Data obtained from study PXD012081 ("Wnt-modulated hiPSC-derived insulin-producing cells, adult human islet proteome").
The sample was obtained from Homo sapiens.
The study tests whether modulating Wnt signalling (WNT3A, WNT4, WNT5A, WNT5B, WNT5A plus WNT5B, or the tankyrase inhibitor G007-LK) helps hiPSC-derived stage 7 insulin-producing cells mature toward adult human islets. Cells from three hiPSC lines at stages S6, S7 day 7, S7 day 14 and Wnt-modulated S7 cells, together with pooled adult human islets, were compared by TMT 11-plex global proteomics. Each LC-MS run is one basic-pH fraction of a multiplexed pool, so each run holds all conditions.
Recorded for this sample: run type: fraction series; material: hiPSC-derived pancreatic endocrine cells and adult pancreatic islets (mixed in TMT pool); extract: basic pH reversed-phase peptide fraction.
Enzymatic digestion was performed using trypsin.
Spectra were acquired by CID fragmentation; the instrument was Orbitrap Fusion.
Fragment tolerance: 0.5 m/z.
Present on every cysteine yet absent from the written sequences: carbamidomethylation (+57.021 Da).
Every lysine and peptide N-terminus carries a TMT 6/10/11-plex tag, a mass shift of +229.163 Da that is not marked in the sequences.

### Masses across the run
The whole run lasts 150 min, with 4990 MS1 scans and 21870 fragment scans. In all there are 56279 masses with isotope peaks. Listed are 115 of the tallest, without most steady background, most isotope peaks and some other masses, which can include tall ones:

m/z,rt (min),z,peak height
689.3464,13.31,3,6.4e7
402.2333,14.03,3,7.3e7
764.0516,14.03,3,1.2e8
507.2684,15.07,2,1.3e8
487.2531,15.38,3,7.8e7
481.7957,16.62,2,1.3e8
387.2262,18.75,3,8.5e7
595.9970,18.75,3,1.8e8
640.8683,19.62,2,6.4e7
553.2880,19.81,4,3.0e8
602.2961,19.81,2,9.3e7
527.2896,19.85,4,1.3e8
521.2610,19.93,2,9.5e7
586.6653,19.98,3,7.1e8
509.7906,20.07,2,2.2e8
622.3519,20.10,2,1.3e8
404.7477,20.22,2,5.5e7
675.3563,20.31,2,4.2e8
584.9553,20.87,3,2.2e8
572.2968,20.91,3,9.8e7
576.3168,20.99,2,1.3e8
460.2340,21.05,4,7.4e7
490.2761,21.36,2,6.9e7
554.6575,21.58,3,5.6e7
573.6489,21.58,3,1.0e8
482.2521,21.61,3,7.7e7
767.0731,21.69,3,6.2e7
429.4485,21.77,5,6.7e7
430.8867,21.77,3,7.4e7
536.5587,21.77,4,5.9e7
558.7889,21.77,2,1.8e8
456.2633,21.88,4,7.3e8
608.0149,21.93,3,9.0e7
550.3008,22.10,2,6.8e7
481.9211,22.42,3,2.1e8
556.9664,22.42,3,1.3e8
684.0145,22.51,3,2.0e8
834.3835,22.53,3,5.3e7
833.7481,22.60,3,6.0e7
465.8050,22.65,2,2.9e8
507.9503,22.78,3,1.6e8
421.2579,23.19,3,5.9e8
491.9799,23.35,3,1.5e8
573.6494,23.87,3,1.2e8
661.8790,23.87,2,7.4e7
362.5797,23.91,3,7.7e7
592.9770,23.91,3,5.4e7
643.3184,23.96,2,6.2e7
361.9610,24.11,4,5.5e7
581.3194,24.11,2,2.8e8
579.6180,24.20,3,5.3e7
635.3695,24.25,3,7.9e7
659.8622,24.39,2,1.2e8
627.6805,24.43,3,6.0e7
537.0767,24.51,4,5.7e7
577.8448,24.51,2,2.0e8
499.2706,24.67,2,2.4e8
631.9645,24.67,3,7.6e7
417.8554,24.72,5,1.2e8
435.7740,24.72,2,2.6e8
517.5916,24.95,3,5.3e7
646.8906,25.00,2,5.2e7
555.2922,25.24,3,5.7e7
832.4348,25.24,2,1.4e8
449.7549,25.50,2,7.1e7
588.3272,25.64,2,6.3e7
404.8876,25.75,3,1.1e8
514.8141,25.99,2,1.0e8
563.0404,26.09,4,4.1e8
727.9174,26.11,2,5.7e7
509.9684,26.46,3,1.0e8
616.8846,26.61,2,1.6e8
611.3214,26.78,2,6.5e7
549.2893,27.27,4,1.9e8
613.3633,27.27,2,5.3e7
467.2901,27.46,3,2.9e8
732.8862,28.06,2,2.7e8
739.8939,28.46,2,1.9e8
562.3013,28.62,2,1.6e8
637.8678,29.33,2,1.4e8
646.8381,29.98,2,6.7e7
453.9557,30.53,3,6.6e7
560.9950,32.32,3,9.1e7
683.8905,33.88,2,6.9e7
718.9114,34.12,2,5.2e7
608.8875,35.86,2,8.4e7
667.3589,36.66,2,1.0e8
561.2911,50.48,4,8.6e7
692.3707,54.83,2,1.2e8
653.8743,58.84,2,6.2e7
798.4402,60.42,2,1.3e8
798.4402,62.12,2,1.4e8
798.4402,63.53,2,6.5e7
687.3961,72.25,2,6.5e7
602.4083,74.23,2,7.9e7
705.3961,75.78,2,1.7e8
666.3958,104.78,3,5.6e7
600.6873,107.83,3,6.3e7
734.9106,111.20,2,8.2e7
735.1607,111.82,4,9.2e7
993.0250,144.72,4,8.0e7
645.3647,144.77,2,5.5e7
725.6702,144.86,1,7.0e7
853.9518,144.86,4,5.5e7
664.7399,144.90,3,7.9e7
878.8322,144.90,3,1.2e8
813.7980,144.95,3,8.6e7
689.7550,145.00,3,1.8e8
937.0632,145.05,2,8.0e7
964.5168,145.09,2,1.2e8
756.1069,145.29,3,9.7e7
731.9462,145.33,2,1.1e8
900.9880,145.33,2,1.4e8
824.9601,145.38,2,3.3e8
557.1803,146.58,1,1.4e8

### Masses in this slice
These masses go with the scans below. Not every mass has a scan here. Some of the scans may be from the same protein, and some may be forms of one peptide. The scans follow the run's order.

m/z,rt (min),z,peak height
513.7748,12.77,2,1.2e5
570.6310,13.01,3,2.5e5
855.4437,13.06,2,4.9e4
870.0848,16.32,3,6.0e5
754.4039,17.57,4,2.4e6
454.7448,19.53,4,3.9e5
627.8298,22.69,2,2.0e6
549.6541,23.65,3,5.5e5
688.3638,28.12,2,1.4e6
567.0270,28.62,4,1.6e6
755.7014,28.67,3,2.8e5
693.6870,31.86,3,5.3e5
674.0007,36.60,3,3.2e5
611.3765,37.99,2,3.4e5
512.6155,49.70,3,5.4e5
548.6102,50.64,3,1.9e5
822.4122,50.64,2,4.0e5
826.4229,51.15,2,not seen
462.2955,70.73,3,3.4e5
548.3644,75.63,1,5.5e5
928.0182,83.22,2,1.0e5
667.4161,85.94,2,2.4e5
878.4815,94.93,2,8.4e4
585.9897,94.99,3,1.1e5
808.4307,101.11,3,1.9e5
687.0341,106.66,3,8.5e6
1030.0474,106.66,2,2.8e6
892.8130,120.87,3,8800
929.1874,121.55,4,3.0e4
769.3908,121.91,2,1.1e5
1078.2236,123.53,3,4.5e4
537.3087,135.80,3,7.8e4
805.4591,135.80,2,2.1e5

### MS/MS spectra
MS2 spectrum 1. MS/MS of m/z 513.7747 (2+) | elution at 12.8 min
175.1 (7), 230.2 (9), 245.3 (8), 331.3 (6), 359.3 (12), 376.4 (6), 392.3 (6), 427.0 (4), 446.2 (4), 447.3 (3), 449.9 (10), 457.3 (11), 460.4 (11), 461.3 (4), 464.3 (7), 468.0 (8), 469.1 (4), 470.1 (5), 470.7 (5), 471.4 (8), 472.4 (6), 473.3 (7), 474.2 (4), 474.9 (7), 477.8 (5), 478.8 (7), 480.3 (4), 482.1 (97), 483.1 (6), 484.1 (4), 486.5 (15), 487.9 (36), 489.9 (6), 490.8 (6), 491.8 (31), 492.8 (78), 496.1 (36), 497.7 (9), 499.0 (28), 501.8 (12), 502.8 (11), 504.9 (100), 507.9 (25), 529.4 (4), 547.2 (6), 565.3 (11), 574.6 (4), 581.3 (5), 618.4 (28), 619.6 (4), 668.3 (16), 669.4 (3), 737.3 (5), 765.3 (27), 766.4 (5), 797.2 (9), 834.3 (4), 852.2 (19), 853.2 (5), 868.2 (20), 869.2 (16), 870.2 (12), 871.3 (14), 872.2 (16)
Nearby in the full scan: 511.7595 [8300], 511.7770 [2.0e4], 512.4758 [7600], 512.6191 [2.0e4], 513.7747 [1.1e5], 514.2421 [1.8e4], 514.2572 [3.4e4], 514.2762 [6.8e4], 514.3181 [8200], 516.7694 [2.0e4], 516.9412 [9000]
Fragment annotation:
  175.1 y1
  331.3 a1
  359.3 b1
  446.2 b2
  480.3 y4
  504.9 p-H2O(2+)
  547.2 b3
  581.3 y5
  618.4 b4
  668.3 y6
  669.4 y6 13C
  765.3 b5
  766.4 b5 13C
Candidates, best first:
#1 ESTAFSR, probability 98%
Protein: DNA repair protein complementing XP-C cells (XPC, Q01831)

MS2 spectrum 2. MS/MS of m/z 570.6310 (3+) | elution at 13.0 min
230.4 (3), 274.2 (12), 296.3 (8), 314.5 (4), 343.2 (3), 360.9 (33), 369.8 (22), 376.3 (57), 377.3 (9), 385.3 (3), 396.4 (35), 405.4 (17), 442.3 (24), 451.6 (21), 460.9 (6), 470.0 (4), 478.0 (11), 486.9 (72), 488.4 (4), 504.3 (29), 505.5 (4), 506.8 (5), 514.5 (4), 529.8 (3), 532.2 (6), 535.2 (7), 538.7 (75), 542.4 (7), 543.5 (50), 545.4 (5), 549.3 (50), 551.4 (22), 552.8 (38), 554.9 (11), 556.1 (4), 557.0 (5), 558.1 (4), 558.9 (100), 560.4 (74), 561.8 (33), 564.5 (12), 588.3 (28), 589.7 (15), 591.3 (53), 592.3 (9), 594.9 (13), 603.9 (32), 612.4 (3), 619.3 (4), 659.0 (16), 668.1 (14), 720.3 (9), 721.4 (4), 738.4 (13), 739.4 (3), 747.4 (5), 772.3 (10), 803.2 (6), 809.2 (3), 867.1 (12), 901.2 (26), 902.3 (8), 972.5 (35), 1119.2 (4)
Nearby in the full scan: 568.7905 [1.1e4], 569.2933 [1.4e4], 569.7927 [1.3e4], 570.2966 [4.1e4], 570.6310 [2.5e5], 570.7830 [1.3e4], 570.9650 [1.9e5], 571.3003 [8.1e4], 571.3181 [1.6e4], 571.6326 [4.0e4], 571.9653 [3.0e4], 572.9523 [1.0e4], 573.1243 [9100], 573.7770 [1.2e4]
Fragment annotation:
  296.3 y3(2+)
  369.8 y4(2+)
  376.3 y1
  377.3 y1 13C
  405.4 y5(2+)
  442.3 b6-H2O(2+)
  451.6 b6(2+)
  470.0 y6(2+)
  478.0 b7-H2O(2+)
  486.9 b7(2+)
  504.3 y2
  505.5 y2 13C
  551.4 b8-H2O(2+)
  560.4 b8(2+)
  561.8 y8(2+)
  588.3 b3
  591.3 y3
  592.3 y3 13C
  594.9 b9-H2O(2+)
  603.9 b9(2+)
  612.4 y9(2+)
  659.0 b10-H2O(2+)
  668.1 b10(2+)
  720.3 y4-H2O
  738.4 y4
  739.4 y4 13C
  772.3 b5
  972.5 b7
Candidates, best first:
#1 EQTPSEAM[+15.9949]SQK, probability 99%
Protein: Specifically androgen-regulated gene protein (SARG, Q9BW04)

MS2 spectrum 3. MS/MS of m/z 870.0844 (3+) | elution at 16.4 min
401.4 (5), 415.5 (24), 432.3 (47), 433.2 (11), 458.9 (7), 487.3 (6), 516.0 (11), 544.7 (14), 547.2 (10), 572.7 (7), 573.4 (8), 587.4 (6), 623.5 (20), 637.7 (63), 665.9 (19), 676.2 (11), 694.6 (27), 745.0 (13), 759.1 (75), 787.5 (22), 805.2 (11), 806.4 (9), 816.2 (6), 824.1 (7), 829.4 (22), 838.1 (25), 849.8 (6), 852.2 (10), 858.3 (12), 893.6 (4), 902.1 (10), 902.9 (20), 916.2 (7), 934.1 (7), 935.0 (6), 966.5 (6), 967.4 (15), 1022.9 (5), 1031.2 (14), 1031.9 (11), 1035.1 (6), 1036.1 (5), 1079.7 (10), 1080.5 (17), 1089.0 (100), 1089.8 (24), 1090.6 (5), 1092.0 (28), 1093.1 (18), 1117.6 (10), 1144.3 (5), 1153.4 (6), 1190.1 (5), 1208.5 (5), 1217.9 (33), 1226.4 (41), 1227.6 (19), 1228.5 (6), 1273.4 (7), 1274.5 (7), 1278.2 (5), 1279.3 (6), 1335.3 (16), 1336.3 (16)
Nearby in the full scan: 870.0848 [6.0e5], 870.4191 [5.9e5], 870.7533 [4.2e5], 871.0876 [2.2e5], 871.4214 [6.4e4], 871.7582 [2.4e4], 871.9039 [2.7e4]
Fragment annotation:
  415.5 b3(2+)
  432.3 y4
  433.2 y4 13C
  487.3 b5(2+)
  516.0 b6(2+)
  547.2 y5
  572.7 b8(2+)
  587.4 b1
  637.7 b9(2+)
  665.9 b10(2+)
  676.2 y6
  694.6 b11(2+)
  759.1 b12(2+)
  787.5 b13(2+)
  805.2 y7
  829.4 b3
  902.9 b15(2+)
  934.1 y8
  967.4 b16(2+)
  1031.2 b17(2+)
  1035.1 y9
  1089.0 b18(2+)
  1092.0 y10
  1093.1 y10 13C
  1117.6 b19(2+)
  1208.5 b21-H2O(2+)
  1217.9 b21(2+)
  1273.4 b9
  1274.5 b9 13C
  1278.2 y12
  1335.3 y13
  1336.3 y13 13C
Candidates, best first:
#1 KLESGGGGEGGEGTEEEDGAER, probability 99%
Protein: Protein arginine N-methyltransferase 6 (PRMT6, Q96LA8)

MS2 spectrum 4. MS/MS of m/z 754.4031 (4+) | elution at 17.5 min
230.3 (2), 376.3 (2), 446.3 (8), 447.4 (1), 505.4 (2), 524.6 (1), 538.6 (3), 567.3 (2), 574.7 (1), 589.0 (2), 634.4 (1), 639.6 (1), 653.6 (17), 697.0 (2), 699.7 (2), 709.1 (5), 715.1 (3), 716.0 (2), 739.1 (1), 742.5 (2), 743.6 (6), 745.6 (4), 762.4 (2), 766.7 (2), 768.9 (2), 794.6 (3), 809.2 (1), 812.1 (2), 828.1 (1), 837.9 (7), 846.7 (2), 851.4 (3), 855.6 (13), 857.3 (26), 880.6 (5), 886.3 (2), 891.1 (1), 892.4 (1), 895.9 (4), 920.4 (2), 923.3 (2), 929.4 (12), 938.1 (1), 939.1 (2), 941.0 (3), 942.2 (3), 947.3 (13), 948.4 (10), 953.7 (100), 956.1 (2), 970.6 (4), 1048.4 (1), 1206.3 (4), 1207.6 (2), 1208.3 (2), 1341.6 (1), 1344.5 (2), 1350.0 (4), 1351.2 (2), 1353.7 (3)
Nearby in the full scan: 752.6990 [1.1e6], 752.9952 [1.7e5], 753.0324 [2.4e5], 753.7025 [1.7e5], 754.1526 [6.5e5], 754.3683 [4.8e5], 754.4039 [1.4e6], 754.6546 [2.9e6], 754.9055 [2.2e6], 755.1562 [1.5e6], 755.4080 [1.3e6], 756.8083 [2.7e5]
Fragment annotation:
  376.3 y1
  505.4 y2
  538.6 b6(2+)
  653.6 b8(2+) or y7(2+)
  812.1 y10(2+)
  855.6 b12(2+) or y11(2+)
  857.3 y17(3+)
  970.6 y13(2+)
Candidates, best first:
#1 TDGSQKTESSTEGKEQEEK, probability 99%
Protein: Matrin-3 (MATR3, P43243)

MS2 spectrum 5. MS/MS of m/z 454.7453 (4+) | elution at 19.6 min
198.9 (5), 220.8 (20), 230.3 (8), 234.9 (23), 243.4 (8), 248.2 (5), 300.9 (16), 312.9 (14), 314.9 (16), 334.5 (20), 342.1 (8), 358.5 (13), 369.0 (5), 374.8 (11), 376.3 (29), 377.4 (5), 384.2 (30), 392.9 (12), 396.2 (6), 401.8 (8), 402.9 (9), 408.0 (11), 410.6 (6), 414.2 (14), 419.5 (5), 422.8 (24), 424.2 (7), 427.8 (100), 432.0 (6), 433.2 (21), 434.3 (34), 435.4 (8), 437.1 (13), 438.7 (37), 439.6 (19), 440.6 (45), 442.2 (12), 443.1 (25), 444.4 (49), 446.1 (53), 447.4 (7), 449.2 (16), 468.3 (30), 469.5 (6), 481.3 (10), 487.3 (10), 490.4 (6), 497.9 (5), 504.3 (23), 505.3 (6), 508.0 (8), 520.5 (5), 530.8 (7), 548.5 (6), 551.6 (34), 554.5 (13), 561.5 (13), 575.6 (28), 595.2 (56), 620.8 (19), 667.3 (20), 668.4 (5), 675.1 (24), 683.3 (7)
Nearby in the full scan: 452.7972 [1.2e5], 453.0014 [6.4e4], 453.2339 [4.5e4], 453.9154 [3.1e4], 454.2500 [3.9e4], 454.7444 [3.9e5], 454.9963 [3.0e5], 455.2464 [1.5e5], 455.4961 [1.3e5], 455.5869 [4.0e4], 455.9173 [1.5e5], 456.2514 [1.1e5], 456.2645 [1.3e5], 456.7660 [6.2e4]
Fragment annotation:
  234.9 b2(2+)
  314.9 b3(2+)
  376.3 y1
  377.4 y1 13C
  384.2 b8(3+)
  392.9 b5-H2O(2+)
  401.8 b5(2+)
  402.9 y4(2+)
  468.3 b2
  469.5 b2 13C
  487.3 y2-NH3
  504.3 y2
  505.3 y2 13C
  508.0 y6(2+)
  551.6 y7(2+)
  575.6 b8(2+)
  595.2 y8(2+)
  667.3 y3
  668.4 y3 13C
  675.1 y9(2+)
Candidates, best first:
#1 THCSSLPHYQK, probability 99%
Protein: Matrin-3 (MATR3, P43243)

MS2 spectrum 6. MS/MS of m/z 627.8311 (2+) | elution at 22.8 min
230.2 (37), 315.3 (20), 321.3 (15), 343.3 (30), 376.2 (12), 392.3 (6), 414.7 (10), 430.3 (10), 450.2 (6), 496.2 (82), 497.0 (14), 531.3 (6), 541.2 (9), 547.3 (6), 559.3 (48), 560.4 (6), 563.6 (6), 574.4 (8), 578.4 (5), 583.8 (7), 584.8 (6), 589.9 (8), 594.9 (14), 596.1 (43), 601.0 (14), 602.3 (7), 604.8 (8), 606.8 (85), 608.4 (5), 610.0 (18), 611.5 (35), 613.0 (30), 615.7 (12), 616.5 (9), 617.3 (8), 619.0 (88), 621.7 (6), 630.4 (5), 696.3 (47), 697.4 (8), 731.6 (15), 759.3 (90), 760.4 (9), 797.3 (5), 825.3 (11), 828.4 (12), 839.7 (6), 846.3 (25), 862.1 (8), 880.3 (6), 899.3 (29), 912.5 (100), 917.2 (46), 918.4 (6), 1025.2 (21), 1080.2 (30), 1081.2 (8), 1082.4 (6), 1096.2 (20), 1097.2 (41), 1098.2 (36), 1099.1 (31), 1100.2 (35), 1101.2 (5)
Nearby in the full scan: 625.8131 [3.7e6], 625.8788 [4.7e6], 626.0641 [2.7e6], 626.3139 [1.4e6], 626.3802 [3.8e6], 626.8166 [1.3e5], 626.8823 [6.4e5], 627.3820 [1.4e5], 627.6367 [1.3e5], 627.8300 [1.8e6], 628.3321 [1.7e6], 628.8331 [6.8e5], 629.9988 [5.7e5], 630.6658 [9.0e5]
Fragment annotation:
  315.3 a1
  343.3 b1
  430.3 b2
  496.2 y4
  497.0 y4 13C
  531.3 a3
  541.2 b3-H2O
  559.3 b3
  560.4 b3 13C
  602.3 a4
  619.0 p-H2O(2+)
  630.4 b4
  696.3 y6
  697.4 y6 13C
  759.3 b5
  760.4 b5 13C
  825.3 y7
  828.4 b6-H2O
  846.3 b6
  899.3 b7-H2O
  912.5 y8
  917.2 b7
  918.4 b7 13C
Candidates, best first:
#1 ISEAESAYR, probability 99%
Protein: Protein O-mannosyl-transferase TMTC2 (TMTC2, Q8N394)

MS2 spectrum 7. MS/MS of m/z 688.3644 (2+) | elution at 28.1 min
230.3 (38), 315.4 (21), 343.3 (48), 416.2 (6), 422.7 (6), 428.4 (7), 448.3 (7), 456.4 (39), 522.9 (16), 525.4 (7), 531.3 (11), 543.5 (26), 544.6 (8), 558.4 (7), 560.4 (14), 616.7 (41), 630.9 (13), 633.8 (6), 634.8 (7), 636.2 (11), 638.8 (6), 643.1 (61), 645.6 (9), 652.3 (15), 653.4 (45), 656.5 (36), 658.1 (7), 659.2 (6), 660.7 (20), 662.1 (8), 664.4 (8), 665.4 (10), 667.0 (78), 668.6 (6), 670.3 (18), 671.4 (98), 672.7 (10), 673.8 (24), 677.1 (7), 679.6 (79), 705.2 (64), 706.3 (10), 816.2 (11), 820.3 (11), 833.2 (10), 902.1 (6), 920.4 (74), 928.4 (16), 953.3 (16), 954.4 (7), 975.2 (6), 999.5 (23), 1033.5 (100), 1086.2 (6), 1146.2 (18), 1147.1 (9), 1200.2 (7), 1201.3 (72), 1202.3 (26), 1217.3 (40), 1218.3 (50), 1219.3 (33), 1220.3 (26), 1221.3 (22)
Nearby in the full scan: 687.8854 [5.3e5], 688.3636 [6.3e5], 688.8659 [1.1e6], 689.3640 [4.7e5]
Fragment annotation:
  315.4 a1
  343.3 b1
  428.4 a2
  448.3 y4
  456.4 b2
  525.4 b3-H2O
  543.5 b3
  544.6 b3 13C
  653.4 b4-H2O
  671.4 b4
  679.6 p-H2O(2+)
  705.2 y6
  706.3 y6 13C
  816.2 y7-NH3
  833.2 y7
  920.4 y8
  928.4 b6
  999.5 b7
  1033.5 y9
Candidates, best first:
#1 LLSQPCASDR, probability 99%
Protein: von Willebrand factor A domain-containing protein 8 (VWA8, A3KMH1)

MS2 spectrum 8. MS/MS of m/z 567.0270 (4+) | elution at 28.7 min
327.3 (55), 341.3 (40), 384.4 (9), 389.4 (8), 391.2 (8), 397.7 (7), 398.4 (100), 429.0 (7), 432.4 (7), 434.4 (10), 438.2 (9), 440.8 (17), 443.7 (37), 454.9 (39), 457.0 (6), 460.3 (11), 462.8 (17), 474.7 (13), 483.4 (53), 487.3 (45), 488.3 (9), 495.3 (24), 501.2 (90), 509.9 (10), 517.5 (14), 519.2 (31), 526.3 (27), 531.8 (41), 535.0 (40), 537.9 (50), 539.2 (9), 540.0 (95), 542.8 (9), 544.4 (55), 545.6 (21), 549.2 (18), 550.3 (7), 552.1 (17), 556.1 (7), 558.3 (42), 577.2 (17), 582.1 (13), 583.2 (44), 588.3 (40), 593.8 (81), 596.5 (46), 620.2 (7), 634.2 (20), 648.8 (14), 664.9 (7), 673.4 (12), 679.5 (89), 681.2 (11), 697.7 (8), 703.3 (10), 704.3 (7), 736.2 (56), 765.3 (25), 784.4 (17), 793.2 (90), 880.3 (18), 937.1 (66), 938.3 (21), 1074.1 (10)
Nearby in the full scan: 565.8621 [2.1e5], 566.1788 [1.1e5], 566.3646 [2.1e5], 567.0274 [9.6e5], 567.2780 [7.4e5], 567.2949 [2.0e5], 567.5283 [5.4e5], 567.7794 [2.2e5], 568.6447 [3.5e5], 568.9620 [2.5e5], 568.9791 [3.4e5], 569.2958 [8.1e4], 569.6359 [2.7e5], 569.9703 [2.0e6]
Fragment annotation:
  341.3 b4(2+)
  391.2 y3
  398.4 b5(2+)
  434.4 y11(3+)
  440.8 y7(2+)
  443.7 b10(3+)
  454.9 b6(2+)
  462.8 b11(3+)
  483.4 b7(2+)
  487.3 b2
  488.3 b2 13C
  519.2 y4
  526.3 b3-H2O
  537.9 y9(2+)
  540.0 b8(2+)
  544.4 b3
  545.6 b3 13C
  583.2 b14(3+)
  596.5 b9(2+)
  634.2 y5
  664.9 b10(2+)
  679.5 y12(2+)
  681.2 b4
  697.7 b17(3+)
  736.2 y13(2+)
  765.3 y6
  793.2 y14(2+)
  880.3 y7
Candidates, best first:
#1 QEGHNLGLLHGDMDQSER, probability 99%
Protein: ATP-dependent RNA helicase DDX42 (DDX42, Q86XP3)

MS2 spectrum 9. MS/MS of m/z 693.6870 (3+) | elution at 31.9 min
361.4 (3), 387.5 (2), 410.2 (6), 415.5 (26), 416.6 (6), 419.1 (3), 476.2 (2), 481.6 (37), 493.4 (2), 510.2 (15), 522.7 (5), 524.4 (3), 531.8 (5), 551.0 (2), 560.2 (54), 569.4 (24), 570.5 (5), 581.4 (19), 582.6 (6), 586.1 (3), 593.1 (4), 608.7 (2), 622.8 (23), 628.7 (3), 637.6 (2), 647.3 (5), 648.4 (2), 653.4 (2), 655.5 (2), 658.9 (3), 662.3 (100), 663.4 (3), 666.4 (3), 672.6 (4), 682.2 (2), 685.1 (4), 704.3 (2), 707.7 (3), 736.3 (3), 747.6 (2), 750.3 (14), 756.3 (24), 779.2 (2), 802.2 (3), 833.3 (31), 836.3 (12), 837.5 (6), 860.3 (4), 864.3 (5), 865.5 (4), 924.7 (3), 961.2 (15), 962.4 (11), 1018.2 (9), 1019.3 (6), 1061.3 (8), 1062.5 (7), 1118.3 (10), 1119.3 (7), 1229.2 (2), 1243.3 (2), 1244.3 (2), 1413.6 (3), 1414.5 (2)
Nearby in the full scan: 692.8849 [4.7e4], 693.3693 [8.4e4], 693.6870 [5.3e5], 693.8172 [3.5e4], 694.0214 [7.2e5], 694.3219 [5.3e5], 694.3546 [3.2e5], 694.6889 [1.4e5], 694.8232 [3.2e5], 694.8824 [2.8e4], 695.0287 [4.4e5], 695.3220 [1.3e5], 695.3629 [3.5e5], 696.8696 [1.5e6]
Fragment annotation:
  481.6 y9(2+)
  510.2 y10(2+)
  560.2 b10(2+)
  569.4 b4
  570.5 b4 13C
  666.4 b5
  750.3 b14(2+)
  756.3 y15(2+)
  833.3 y17(2+)
  836.3 b7
  864.3 y8
  961.2 y9
  1018.2 y10
  1019.3 y10 13C
  1061.3 b9
  1062.5 b9 13C
  1118.3 b10
  1119.3 b10 13C
  1413.6 y14
  1414.5 y14 13C
Candidates, best first:
#1 GQPGPP[+15.9949]GPQGPP[+15.9949]GIGYEGR, probability 70%
Protein: Collagen alpha-1(XVIII) chain (COL18A1, P39060), if the peptide is right

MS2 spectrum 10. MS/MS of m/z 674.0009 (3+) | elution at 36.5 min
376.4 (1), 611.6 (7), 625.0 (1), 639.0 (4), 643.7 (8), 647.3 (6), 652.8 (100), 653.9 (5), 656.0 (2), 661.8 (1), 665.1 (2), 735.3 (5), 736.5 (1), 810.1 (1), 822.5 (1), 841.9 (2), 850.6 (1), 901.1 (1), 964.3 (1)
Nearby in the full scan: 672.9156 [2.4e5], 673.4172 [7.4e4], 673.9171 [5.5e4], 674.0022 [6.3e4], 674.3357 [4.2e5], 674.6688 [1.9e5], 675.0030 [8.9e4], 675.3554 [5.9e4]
Fragment annotation:
  639.0 y10(2+)
  643.7 b9(2+)
  647.3 b3
  735.3 y5
Candidates, best first:
#1 M[+15.9949]RNPAIQNDFSYYR, probability 90%
Protein: CYFIP-related Rac1 interactor A (CYRIA, Q9H0Q0)

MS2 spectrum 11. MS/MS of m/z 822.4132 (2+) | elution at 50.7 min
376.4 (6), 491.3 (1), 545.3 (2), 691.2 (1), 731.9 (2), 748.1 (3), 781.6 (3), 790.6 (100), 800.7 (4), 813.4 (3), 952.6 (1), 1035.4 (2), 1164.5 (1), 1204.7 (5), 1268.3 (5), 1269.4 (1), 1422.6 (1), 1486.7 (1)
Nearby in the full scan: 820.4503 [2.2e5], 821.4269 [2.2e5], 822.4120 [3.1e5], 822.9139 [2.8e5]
Fragment annotation:
  376.4 y1
  491.3 y2
  545.3 b2
  813.4 p-H2O(2+)
  1268.3 b8
  1269.4 b8 13C
Candidates, best first:
#1 WEM[+15.9949]CTSIDK, probability 90%
Protein: Tissue alpha-L-fucosidase (FUCA1, P04066)

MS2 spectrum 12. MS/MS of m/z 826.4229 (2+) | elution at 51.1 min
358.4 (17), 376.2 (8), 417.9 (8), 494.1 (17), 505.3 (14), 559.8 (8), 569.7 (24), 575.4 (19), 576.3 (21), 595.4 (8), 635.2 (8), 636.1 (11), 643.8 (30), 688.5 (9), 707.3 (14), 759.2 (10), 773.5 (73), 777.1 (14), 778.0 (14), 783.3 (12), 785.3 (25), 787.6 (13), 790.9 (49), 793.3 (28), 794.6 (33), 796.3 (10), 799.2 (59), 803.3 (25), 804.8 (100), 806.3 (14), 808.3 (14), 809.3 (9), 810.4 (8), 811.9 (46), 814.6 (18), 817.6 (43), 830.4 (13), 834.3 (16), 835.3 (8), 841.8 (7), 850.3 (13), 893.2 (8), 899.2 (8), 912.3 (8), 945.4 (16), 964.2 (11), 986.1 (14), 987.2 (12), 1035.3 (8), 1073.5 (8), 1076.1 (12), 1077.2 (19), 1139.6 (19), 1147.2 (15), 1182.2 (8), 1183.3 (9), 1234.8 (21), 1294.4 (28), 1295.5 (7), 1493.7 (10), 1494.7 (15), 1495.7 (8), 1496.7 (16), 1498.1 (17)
Fragment annotation:
  358.4 b1
  505.3 b2
  576.3 b3
  688.5 y7
  707.3 b4
  759.2 y8
  817.6 p-H2O(2+)
  830.4 y9
  893.2 b6
  945.4 y10
  1035.3 b8
  1147.2 y12
  1294.4 y13
  1295.5 y13 13C
Candidates, best first:
#1 QFAMDAAATAAAQR, probability 99%
Protein: Angiomotin-like protein 2 (AMOTL2, Q9Y2J4)

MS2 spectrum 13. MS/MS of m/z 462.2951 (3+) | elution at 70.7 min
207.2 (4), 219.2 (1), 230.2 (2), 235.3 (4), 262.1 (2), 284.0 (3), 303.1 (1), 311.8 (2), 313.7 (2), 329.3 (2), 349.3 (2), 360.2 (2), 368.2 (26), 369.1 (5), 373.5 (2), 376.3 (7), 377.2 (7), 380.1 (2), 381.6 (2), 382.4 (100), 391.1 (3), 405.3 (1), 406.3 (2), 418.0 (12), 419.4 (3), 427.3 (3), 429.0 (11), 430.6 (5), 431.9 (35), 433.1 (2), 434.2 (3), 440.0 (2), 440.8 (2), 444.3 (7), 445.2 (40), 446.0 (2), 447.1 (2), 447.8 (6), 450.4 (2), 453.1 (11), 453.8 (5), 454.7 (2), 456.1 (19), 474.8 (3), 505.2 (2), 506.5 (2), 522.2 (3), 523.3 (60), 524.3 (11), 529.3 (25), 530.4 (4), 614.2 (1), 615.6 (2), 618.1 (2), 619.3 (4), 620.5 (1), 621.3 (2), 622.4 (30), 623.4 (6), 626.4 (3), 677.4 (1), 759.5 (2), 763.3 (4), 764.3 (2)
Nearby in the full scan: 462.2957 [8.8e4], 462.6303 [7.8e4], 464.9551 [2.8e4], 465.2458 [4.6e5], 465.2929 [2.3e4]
Fragment annotation:
  376.3 y1
  382.4 b5(2+)
  429.0 y5(2+)
  431.9 b6(2+)
  523.3 y2
  524.3 y2 13C
  529.3 b3
  530.4 b3 13C
  622.4 y3
  623.4 y3 13C
  626.4 b4
Candidates, best first:
#1 SIVPHVFK, probability 99%
Protein: Ubiquitin carboxyl-terminal hydrolase 11 (USP11, P51784)

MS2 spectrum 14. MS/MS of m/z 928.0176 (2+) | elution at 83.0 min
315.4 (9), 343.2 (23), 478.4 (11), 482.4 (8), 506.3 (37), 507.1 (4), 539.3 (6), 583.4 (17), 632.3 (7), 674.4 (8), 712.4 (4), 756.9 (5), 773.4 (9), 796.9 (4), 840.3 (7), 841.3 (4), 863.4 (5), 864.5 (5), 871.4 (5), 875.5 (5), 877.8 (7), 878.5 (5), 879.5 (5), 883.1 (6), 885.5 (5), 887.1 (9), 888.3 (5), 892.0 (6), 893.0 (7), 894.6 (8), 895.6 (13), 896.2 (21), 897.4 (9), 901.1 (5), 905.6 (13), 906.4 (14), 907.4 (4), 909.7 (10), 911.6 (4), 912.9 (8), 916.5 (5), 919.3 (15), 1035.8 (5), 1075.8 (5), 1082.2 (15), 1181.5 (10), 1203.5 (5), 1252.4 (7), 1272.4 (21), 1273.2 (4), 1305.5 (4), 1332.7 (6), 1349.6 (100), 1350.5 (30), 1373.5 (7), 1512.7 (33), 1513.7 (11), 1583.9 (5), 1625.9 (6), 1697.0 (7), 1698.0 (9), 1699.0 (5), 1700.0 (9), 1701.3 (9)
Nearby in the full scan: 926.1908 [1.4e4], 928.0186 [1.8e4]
Fragment annotation:
  315.4 a1
  343.2 b1
  478.4 a2
  482.4 y4
  506.3 b2
  507.1 b2 13C
  583.4 y5
  674.4 b4
  712.4 y6
  756.9 y13(2+)
  773.4 b5
  840.3 y7
  841.3 y7 13C
  887.1 b6
  888.3 b6 13C
  1082.2 y9
  1181.5 y10
  1252.4 y11
  1272.4 b9
  1273.2 b9 13C
  1332.7 y12-NH3
  1349.6 y12
  1350.5 y12 13C
  1373.5 b10
  1512.7 y13
  1513.7 y13 13C
  1583.9 b12
Candidates, best first:
#1 LYPAVNQQETPLPR, probability 99%
Protein: Ran-binding protein 10 (RANBP10, Q6VN20)

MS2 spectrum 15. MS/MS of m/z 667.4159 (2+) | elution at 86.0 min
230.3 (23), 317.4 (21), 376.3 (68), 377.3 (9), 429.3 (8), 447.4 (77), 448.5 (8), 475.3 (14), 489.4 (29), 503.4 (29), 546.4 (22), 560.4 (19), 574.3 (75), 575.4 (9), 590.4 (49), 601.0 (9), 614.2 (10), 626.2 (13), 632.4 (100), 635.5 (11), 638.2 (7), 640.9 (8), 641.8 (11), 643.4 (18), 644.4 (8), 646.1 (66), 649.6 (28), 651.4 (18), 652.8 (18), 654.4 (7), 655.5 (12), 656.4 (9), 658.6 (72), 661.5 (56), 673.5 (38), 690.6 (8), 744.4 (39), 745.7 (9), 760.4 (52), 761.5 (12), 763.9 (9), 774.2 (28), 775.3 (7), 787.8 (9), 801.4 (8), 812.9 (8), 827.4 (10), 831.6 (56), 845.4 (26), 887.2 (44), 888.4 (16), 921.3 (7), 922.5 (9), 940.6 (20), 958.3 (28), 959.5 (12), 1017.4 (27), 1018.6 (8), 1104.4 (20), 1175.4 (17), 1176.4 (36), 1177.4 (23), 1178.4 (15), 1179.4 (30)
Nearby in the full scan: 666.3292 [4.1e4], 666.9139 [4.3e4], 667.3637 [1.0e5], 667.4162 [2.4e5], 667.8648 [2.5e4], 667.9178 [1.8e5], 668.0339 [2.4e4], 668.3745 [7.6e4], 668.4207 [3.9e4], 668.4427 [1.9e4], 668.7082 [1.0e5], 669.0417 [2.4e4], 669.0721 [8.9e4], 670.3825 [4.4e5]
Fragment annotation:
  317.4 b1
  376.3 y1
  377.3 y1 13C
  475.3 a2
  489.4 y2
  503.4 b2
  546.4 a3
  574.3 b3
  575.4 b3 13C
  590.4 y3
  655.5 b4-H2O
  658.6 p-H2O(2+)
  661.5 y4
  673.5 b4
  744.4 b5
  760.4 y5
  761.5 y5 13C
  827.4 b6-H2O
  831.6 y6
  845.4 b6
  940.6 b7-H2O
Candidates, best first:
#1 SWAVATLK, probability 99%
Protein: Cytoplasmic dynein 2 heavy chain 1 (DYNC2H1, Q8NCM8)

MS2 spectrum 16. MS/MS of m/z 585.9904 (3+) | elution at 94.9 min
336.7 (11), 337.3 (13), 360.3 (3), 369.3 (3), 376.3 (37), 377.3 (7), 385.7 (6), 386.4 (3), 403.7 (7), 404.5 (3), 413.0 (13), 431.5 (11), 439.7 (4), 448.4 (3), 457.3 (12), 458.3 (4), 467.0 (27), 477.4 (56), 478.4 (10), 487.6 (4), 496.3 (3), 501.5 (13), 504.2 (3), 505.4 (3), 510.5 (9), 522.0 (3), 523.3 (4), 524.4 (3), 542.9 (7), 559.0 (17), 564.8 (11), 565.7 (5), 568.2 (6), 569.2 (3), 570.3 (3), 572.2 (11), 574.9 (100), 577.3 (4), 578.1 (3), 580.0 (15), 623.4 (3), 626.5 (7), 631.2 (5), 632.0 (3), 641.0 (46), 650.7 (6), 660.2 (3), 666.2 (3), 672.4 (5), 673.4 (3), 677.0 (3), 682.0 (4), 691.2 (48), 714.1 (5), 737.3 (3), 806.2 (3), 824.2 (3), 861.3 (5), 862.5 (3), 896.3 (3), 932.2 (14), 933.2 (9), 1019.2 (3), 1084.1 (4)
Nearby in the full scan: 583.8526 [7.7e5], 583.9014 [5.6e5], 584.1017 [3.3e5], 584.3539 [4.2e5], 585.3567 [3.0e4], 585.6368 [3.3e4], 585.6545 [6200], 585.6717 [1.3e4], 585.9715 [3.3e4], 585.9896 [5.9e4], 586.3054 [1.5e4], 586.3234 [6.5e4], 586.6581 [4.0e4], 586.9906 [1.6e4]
Fragment annotation:
  376.3 y1
  377.3 y1 13C
  413.0 y5(2+)
  431.5 b5(2+)
  448.4 y6(2+)
  457.3 b2
  458.3 b2 13C
  467.0 b6(2+)
  477.4 y2
  478.4 y2 13C
  501.5 b7-H2O(2+)
  510.5 b7(2+)
  522.0 y7(2+)
  574.9 b8-H2O(2+)
  580.0 p-H2O(3+)
  691.2 b10(2+)
  737.3 y4
Candidates, best first:
#1 QVPCFASM[+15.9949]LTK, probability 99%
Protein: Caspase-6 (CASP6, P55212)

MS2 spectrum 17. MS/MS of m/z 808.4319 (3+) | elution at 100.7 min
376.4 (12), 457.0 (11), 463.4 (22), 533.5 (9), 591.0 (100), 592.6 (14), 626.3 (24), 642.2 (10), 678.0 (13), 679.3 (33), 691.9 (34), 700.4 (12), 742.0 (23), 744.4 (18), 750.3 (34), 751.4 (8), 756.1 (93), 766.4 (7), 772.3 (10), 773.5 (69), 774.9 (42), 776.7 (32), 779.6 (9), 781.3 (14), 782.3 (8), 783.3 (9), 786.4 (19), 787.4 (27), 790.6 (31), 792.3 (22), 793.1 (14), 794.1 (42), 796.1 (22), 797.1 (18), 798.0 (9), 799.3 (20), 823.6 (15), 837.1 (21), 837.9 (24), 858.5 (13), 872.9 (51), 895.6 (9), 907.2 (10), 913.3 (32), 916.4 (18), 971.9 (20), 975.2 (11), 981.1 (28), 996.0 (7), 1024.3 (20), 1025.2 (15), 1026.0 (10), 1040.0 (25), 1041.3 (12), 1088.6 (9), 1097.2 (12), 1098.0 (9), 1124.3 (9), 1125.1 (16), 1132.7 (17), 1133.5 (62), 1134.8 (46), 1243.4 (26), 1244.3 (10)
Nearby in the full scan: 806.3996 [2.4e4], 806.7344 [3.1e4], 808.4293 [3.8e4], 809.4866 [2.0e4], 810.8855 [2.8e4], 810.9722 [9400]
Fragment annotation:
  463.4 y2
  533.5 b5(2+)
  591.0 b6(2+)
  626.3 b7(2+)
  679.3 y4
  691.9 b8(2+)
  750.3 y5
  751.4 y5 13C
  756.1 b9(2+)
  837.9 b10(2+)
  858.5 y11(2+)
  872.9 b11(2+)
  913.3 y6
  916.4 b12(2+)
  981.1 b13(2+)
  1040.0 y14(2+)
  1041.3 y7
  1243.4 y9
  1244.3 y9 13C
Candidates, best first:
#1 DSLYKDAMQYASESK, probability 99%
Protein: Clathrin heavy chain 1 (CLTC, Q00610)

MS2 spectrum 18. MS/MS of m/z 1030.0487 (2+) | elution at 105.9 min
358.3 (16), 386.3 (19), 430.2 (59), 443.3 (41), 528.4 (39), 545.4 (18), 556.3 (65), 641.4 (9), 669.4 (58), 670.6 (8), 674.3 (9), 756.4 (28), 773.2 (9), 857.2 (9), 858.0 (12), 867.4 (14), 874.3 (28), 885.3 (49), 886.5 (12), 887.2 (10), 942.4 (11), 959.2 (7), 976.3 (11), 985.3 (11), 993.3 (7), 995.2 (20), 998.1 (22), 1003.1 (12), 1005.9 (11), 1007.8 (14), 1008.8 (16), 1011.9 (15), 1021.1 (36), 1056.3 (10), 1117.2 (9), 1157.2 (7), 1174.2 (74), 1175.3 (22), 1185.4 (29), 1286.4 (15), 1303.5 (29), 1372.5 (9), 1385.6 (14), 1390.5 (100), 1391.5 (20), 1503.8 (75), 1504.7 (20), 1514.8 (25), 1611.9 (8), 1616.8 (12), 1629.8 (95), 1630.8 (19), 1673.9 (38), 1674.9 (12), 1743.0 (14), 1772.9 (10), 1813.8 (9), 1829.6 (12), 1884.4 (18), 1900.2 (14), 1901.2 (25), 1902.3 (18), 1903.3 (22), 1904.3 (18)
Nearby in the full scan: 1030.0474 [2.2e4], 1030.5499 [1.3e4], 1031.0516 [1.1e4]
Fragment annotation:
  358.3 a2
  386.3 b2
  430.2 y4
  443.3 b3
  528.4 a4 or y5-NH3
  545.4 y5
  556.3 b4
  641.4 a5
  669.4 b5
  674.3 y6
  756.4 b6
  773.2 y7
  867.4 b7-H2O
  874.3 y8
  885.3 b7
  886.5 b7 13C
  887.2 y17(2+)
  942.4 b8
  1021.1 p-H2O(2+)
  1157.2 y11-NH3
  1174.2 y11
  1175.3 y11 13C
  1185.4 b10
  1286.4 b11 or y12-NH3
  1303.5 y12
  1385.6 b12
  1390.5 y13
  1391.5 y13 13C
  1503.8 y14
  1504.7 y14 13C
  1514.8 b13
  1611.9 b14-H2O
  1616.8 y15
  1629.8 b14
  1630.8 b14 13C
  1673.9 y16
  1674.9 y16 13C
  1743.0 b15
  1772.9 y17
  1813.8 b16
Candidates, best first:
#1 GVGIISEGNETVEDIAAR, probability 99%
Protein: Sodium/potassium-transporting ATPase subunit alpha-1 (ATP1A1, P05023) (or a close relative)

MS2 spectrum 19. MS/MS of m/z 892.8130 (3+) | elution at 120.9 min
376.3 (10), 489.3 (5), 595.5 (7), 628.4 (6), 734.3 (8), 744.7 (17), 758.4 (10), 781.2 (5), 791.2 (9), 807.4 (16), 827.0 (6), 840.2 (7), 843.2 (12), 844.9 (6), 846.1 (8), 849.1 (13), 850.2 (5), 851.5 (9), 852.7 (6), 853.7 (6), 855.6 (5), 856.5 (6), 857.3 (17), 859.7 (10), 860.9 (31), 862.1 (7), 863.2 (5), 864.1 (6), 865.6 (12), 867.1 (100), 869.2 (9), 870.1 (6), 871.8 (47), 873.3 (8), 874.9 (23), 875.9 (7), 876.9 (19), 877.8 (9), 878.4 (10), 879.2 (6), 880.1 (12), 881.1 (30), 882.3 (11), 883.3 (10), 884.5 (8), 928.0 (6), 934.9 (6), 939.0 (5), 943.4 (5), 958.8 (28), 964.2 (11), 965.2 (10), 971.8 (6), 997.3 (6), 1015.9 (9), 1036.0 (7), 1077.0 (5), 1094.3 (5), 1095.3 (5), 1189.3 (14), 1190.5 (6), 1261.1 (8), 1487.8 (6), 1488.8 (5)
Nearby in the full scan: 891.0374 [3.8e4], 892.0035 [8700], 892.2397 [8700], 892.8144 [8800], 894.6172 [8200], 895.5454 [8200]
Fragment annotation:
  734.3 y4
  744.7 y11(2+)
  781.2 b5
  807.4 b13(2+)
  849.1 y5
  857.3 b14(2+)
  880.1 b6
  964.2 y6
  971.8 b16(2+)
  1036.0 b17(2+)
  1189.3 b9
  1190.5 b9 13C
Candidates, best first:
#1 GNQHDVPVIPLDVVDN[+0.9840]QTEK, probability 95%
Protein: Caspase-6 (CASP6, P55212)

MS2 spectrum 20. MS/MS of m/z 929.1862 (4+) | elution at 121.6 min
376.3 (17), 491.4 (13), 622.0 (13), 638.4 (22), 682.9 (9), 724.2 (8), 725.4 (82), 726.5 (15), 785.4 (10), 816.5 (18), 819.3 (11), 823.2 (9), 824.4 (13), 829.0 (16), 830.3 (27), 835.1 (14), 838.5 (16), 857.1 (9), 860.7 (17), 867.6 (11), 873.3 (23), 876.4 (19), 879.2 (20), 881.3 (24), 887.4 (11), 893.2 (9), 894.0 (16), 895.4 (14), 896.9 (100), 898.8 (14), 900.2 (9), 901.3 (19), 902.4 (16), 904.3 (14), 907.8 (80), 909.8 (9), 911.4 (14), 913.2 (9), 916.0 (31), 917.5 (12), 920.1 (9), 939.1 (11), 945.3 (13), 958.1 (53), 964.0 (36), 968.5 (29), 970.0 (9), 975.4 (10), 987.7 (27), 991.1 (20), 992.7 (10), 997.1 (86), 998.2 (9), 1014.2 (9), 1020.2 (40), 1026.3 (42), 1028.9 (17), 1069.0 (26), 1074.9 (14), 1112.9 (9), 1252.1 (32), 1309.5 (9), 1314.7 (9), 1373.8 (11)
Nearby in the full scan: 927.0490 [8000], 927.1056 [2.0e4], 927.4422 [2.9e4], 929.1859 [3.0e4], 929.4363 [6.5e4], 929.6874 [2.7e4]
Fragment annotation:
  376.3 y1
  491.4 y2
  638.4 y3
  682.9 b9(2+)
  725.4 y4
  726.5 y4 13C
  785.4 b5
  824.4 y5
  860.7 b12(2+)
  881.3 y6
  945.3 b22(3+)
  968.5 y7
  997.1 b24(3+)
  1026.3 b25(3+)
  1028.9 b15(2+)
  1252.1 b19(2+)
  1309.5 b20(2+)
  1373.8 b21(2+)
Candidates, best first:
#1 M[+15.9949]TVAHMWFDNQIHEADTTEN[+0.9840]QSGVSFDK, probability 60%
#2 MTVAHM[+15.9949]WFDNQIHEADTTEN[+0.9840]QSGVSFDK, probability 15%
#3 M[+15.9949]TVAHMWFDNQIHEADTTENQ[+0.9840]SGVSFDK, probability 10%
#4 M[+15.9949]TVAHMWFDN[+0.9840]QIHEADTTENQSGVSFDK, probability 5%
Protein: Sodium/potassium-transporting ATPase subunit alpha-1 (ATP1A1, P05023)

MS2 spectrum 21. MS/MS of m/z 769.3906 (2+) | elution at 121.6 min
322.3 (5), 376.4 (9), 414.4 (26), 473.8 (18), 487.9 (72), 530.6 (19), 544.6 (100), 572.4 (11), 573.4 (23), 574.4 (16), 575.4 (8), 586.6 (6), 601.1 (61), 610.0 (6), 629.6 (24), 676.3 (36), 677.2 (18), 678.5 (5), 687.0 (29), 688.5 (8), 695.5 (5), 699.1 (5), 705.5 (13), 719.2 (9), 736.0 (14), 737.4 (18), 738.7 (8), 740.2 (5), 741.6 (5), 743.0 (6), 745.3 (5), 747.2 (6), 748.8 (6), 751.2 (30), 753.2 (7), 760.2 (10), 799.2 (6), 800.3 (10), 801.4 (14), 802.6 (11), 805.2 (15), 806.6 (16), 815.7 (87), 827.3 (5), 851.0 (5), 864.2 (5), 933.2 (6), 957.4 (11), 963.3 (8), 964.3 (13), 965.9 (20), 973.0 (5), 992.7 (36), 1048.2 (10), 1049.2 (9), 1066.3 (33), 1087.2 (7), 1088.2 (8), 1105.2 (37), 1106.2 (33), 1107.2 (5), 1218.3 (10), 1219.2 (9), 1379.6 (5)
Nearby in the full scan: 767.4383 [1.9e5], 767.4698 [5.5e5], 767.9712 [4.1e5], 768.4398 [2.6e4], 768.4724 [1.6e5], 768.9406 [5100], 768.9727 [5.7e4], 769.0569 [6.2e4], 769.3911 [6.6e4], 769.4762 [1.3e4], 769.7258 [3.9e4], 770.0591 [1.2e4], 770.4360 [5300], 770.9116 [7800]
Fragment annotation: -
Candidates, best first: no reliable match

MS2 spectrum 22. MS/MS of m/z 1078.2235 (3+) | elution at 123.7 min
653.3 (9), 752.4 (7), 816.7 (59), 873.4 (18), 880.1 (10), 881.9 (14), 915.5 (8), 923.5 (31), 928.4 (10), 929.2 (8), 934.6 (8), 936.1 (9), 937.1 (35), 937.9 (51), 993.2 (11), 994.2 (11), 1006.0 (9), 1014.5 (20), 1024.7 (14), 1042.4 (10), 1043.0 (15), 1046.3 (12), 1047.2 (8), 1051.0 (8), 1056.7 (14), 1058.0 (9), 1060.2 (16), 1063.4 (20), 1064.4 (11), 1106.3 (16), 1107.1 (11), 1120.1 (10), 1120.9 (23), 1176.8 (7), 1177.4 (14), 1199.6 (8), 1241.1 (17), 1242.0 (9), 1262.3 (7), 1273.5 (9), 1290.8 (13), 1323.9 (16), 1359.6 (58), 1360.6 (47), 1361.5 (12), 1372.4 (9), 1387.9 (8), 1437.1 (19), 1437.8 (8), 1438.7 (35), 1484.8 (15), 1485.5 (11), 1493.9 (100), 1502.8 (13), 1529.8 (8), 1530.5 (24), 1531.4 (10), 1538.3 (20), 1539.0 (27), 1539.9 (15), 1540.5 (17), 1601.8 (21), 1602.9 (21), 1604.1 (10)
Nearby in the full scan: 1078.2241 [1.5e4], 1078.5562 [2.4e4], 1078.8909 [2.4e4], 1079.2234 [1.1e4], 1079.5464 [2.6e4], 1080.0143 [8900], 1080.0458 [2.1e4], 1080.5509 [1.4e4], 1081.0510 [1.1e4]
Fragment annotation: -
Candidates, best first: no reliable match

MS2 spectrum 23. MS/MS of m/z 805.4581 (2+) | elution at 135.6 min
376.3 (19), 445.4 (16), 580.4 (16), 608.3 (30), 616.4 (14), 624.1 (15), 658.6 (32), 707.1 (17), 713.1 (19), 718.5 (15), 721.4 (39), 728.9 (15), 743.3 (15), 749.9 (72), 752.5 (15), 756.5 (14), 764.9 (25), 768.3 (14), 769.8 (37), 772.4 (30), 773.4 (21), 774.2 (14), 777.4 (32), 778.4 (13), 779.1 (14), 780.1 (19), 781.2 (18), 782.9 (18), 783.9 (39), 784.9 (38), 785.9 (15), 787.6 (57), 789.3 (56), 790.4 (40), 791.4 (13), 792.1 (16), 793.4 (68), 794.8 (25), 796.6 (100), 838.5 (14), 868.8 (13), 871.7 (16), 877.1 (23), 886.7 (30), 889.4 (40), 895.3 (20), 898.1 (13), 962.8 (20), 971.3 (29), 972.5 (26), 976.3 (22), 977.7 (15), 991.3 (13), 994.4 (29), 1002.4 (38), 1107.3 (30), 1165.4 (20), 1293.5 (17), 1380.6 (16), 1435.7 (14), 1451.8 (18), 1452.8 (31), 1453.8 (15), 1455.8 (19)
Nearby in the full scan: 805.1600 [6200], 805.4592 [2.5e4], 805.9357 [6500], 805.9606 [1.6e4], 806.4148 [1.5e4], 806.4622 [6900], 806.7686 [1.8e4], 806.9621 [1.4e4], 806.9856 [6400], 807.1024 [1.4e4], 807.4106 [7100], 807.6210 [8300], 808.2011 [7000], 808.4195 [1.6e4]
Fragment annotation:
  445.4 y8(2+) or b2
  580.4 a3
  608.3 b3
  616.4 y5
  721.4 b4
  796.6 p-H2O(2+)
  889.4 y8
  895.3 b6
  976.3 b7-H2O
  994.4 b7
  1002.4 y9
  1165.4 y10
  1293.5 y11
  1435.7 b11
Candidates, best first:
#1 SQYLSSVLSQIR, probability 99%
Protein: Kelch repeat and BTB domain-containing protein 2 (KBTBD2, Q8IY47)

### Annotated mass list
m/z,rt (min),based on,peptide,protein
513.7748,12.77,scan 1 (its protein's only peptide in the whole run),ESTAFSR,XPC (rests on one peptide)
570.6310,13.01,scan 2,EQTPSEAM[+15.9949]SQK,SARG
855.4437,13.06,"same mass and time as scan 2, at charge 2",EQTPSEAM[+15.9949]SQK,SARG
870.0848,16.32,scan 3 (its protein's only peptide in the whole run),KLESGGGGEGGEGTEEEDGAER,PRMT6 (rests on one peptide)
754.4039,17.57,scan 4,TDGSQKTESSTEGKEQEEK,MATR3
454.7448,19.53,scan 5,THCSSLPHYQK,MATR3
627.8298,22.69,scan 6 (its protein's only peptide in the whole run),ISEAESAYR,TMTC2 (rests on one peptide)
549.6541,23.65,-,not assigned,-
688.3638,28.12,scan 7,LLSQPCASDR,VWA8
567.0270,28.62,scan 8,QEGHNLGLLHGDMDQSER,DDX42
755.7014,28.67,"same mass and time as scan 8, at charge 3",QEGHNLGLLHGDMDQSER,DDX42
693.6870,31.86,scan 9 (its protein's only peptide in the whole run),GQPGPP[+15.9949]GPQGPP[+15.9949]GIGYEGR (uncertain),"COL18A1, if the peptide is right (rests on one peptide)"
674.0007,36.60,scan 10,M[+15.9949]RNPAIQNDFSYYR,CYRIA
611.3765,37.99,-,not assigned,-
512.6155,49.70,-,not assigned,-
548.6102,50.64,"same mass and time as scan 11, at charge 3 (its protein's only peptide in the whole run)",WEM[+15.9949]CTSIDK,FUCA1 (rests on one peptide)
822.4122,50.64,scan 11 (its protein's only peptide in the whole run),WEM[+15.9949]CTSIDK,FUCA1 (rests on one peptide)
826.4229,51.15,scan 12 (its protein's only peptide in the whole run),QFAMDAAATAAAQR,AMOTL2 (rests on one peptide)
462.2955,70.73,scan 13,SIVPHVFK,USP11
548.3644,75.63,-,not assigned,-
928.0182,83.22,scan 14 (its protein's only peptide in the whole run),LYPAVNQQETPLPR,RANBP10 (rests on one peptide)
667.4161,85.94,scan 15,SWAVATLK,DYNC2H1
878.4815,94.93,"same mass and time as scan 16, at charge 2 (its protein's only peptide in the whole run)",QVPCFASM[+15.9949]LTK,CASP6 (rests on one peptide)
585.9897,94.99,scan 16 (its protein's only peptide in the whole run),QVPCFASM[+15.9949]LTK,CASP6 (rests on one peptide)
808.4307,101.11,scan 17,DSLYKDAMQYASESK,CLTC
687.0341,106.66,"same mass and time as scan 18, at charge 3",GVGIISEGNETVEDIAAR,ATP1A1 (or a close relative)
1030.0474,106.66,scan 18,GVGIISEGNETVEDIAAR,ATP1A1 (or a close relative)
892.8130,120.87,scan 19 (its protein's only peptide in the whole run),GNQHDVPVIPLDVVDN[+0.9840]QTEK,CASP6 (rests on one peptide)
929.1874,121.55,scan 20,M[+15.9949]TVAHMWFDNQIHEADTTEN[+0.9840]QSGVSFDK (site uncertain),ATP1A1
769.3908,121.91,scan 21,not assigned,-
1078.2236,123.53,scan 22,not assigned,-
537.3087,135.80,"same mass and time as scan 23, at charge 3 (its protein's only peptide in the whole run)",SQYLSSVLSQIR,KBTBD2 (rests on one peptide)
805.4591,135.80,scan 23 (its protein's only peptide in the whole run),SQYLSSVLSQIR,KBTBD2 (rests on one peptide)

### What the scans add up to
- Scans 4 and 5: 2 peptides of Matrin-3 (MATR3, P43243). These scans cover residues 612-630 and 819-829 of its 847 residues.
- Scans 16 and 19: 2 peptides of Caspase-6 (CASP6, P55212). These scans cover residues 165-184 and 274-284 of its 293 residues.
- Scans 18 and 20: 2 peptides of Sodium/potassium-transporting ATPase subunit alpha-1 (ATP1A1, P05023). These scans cover residues 386-413 and 630-647 of its 1023 residues. 1 of the peptides could also come from a close relative.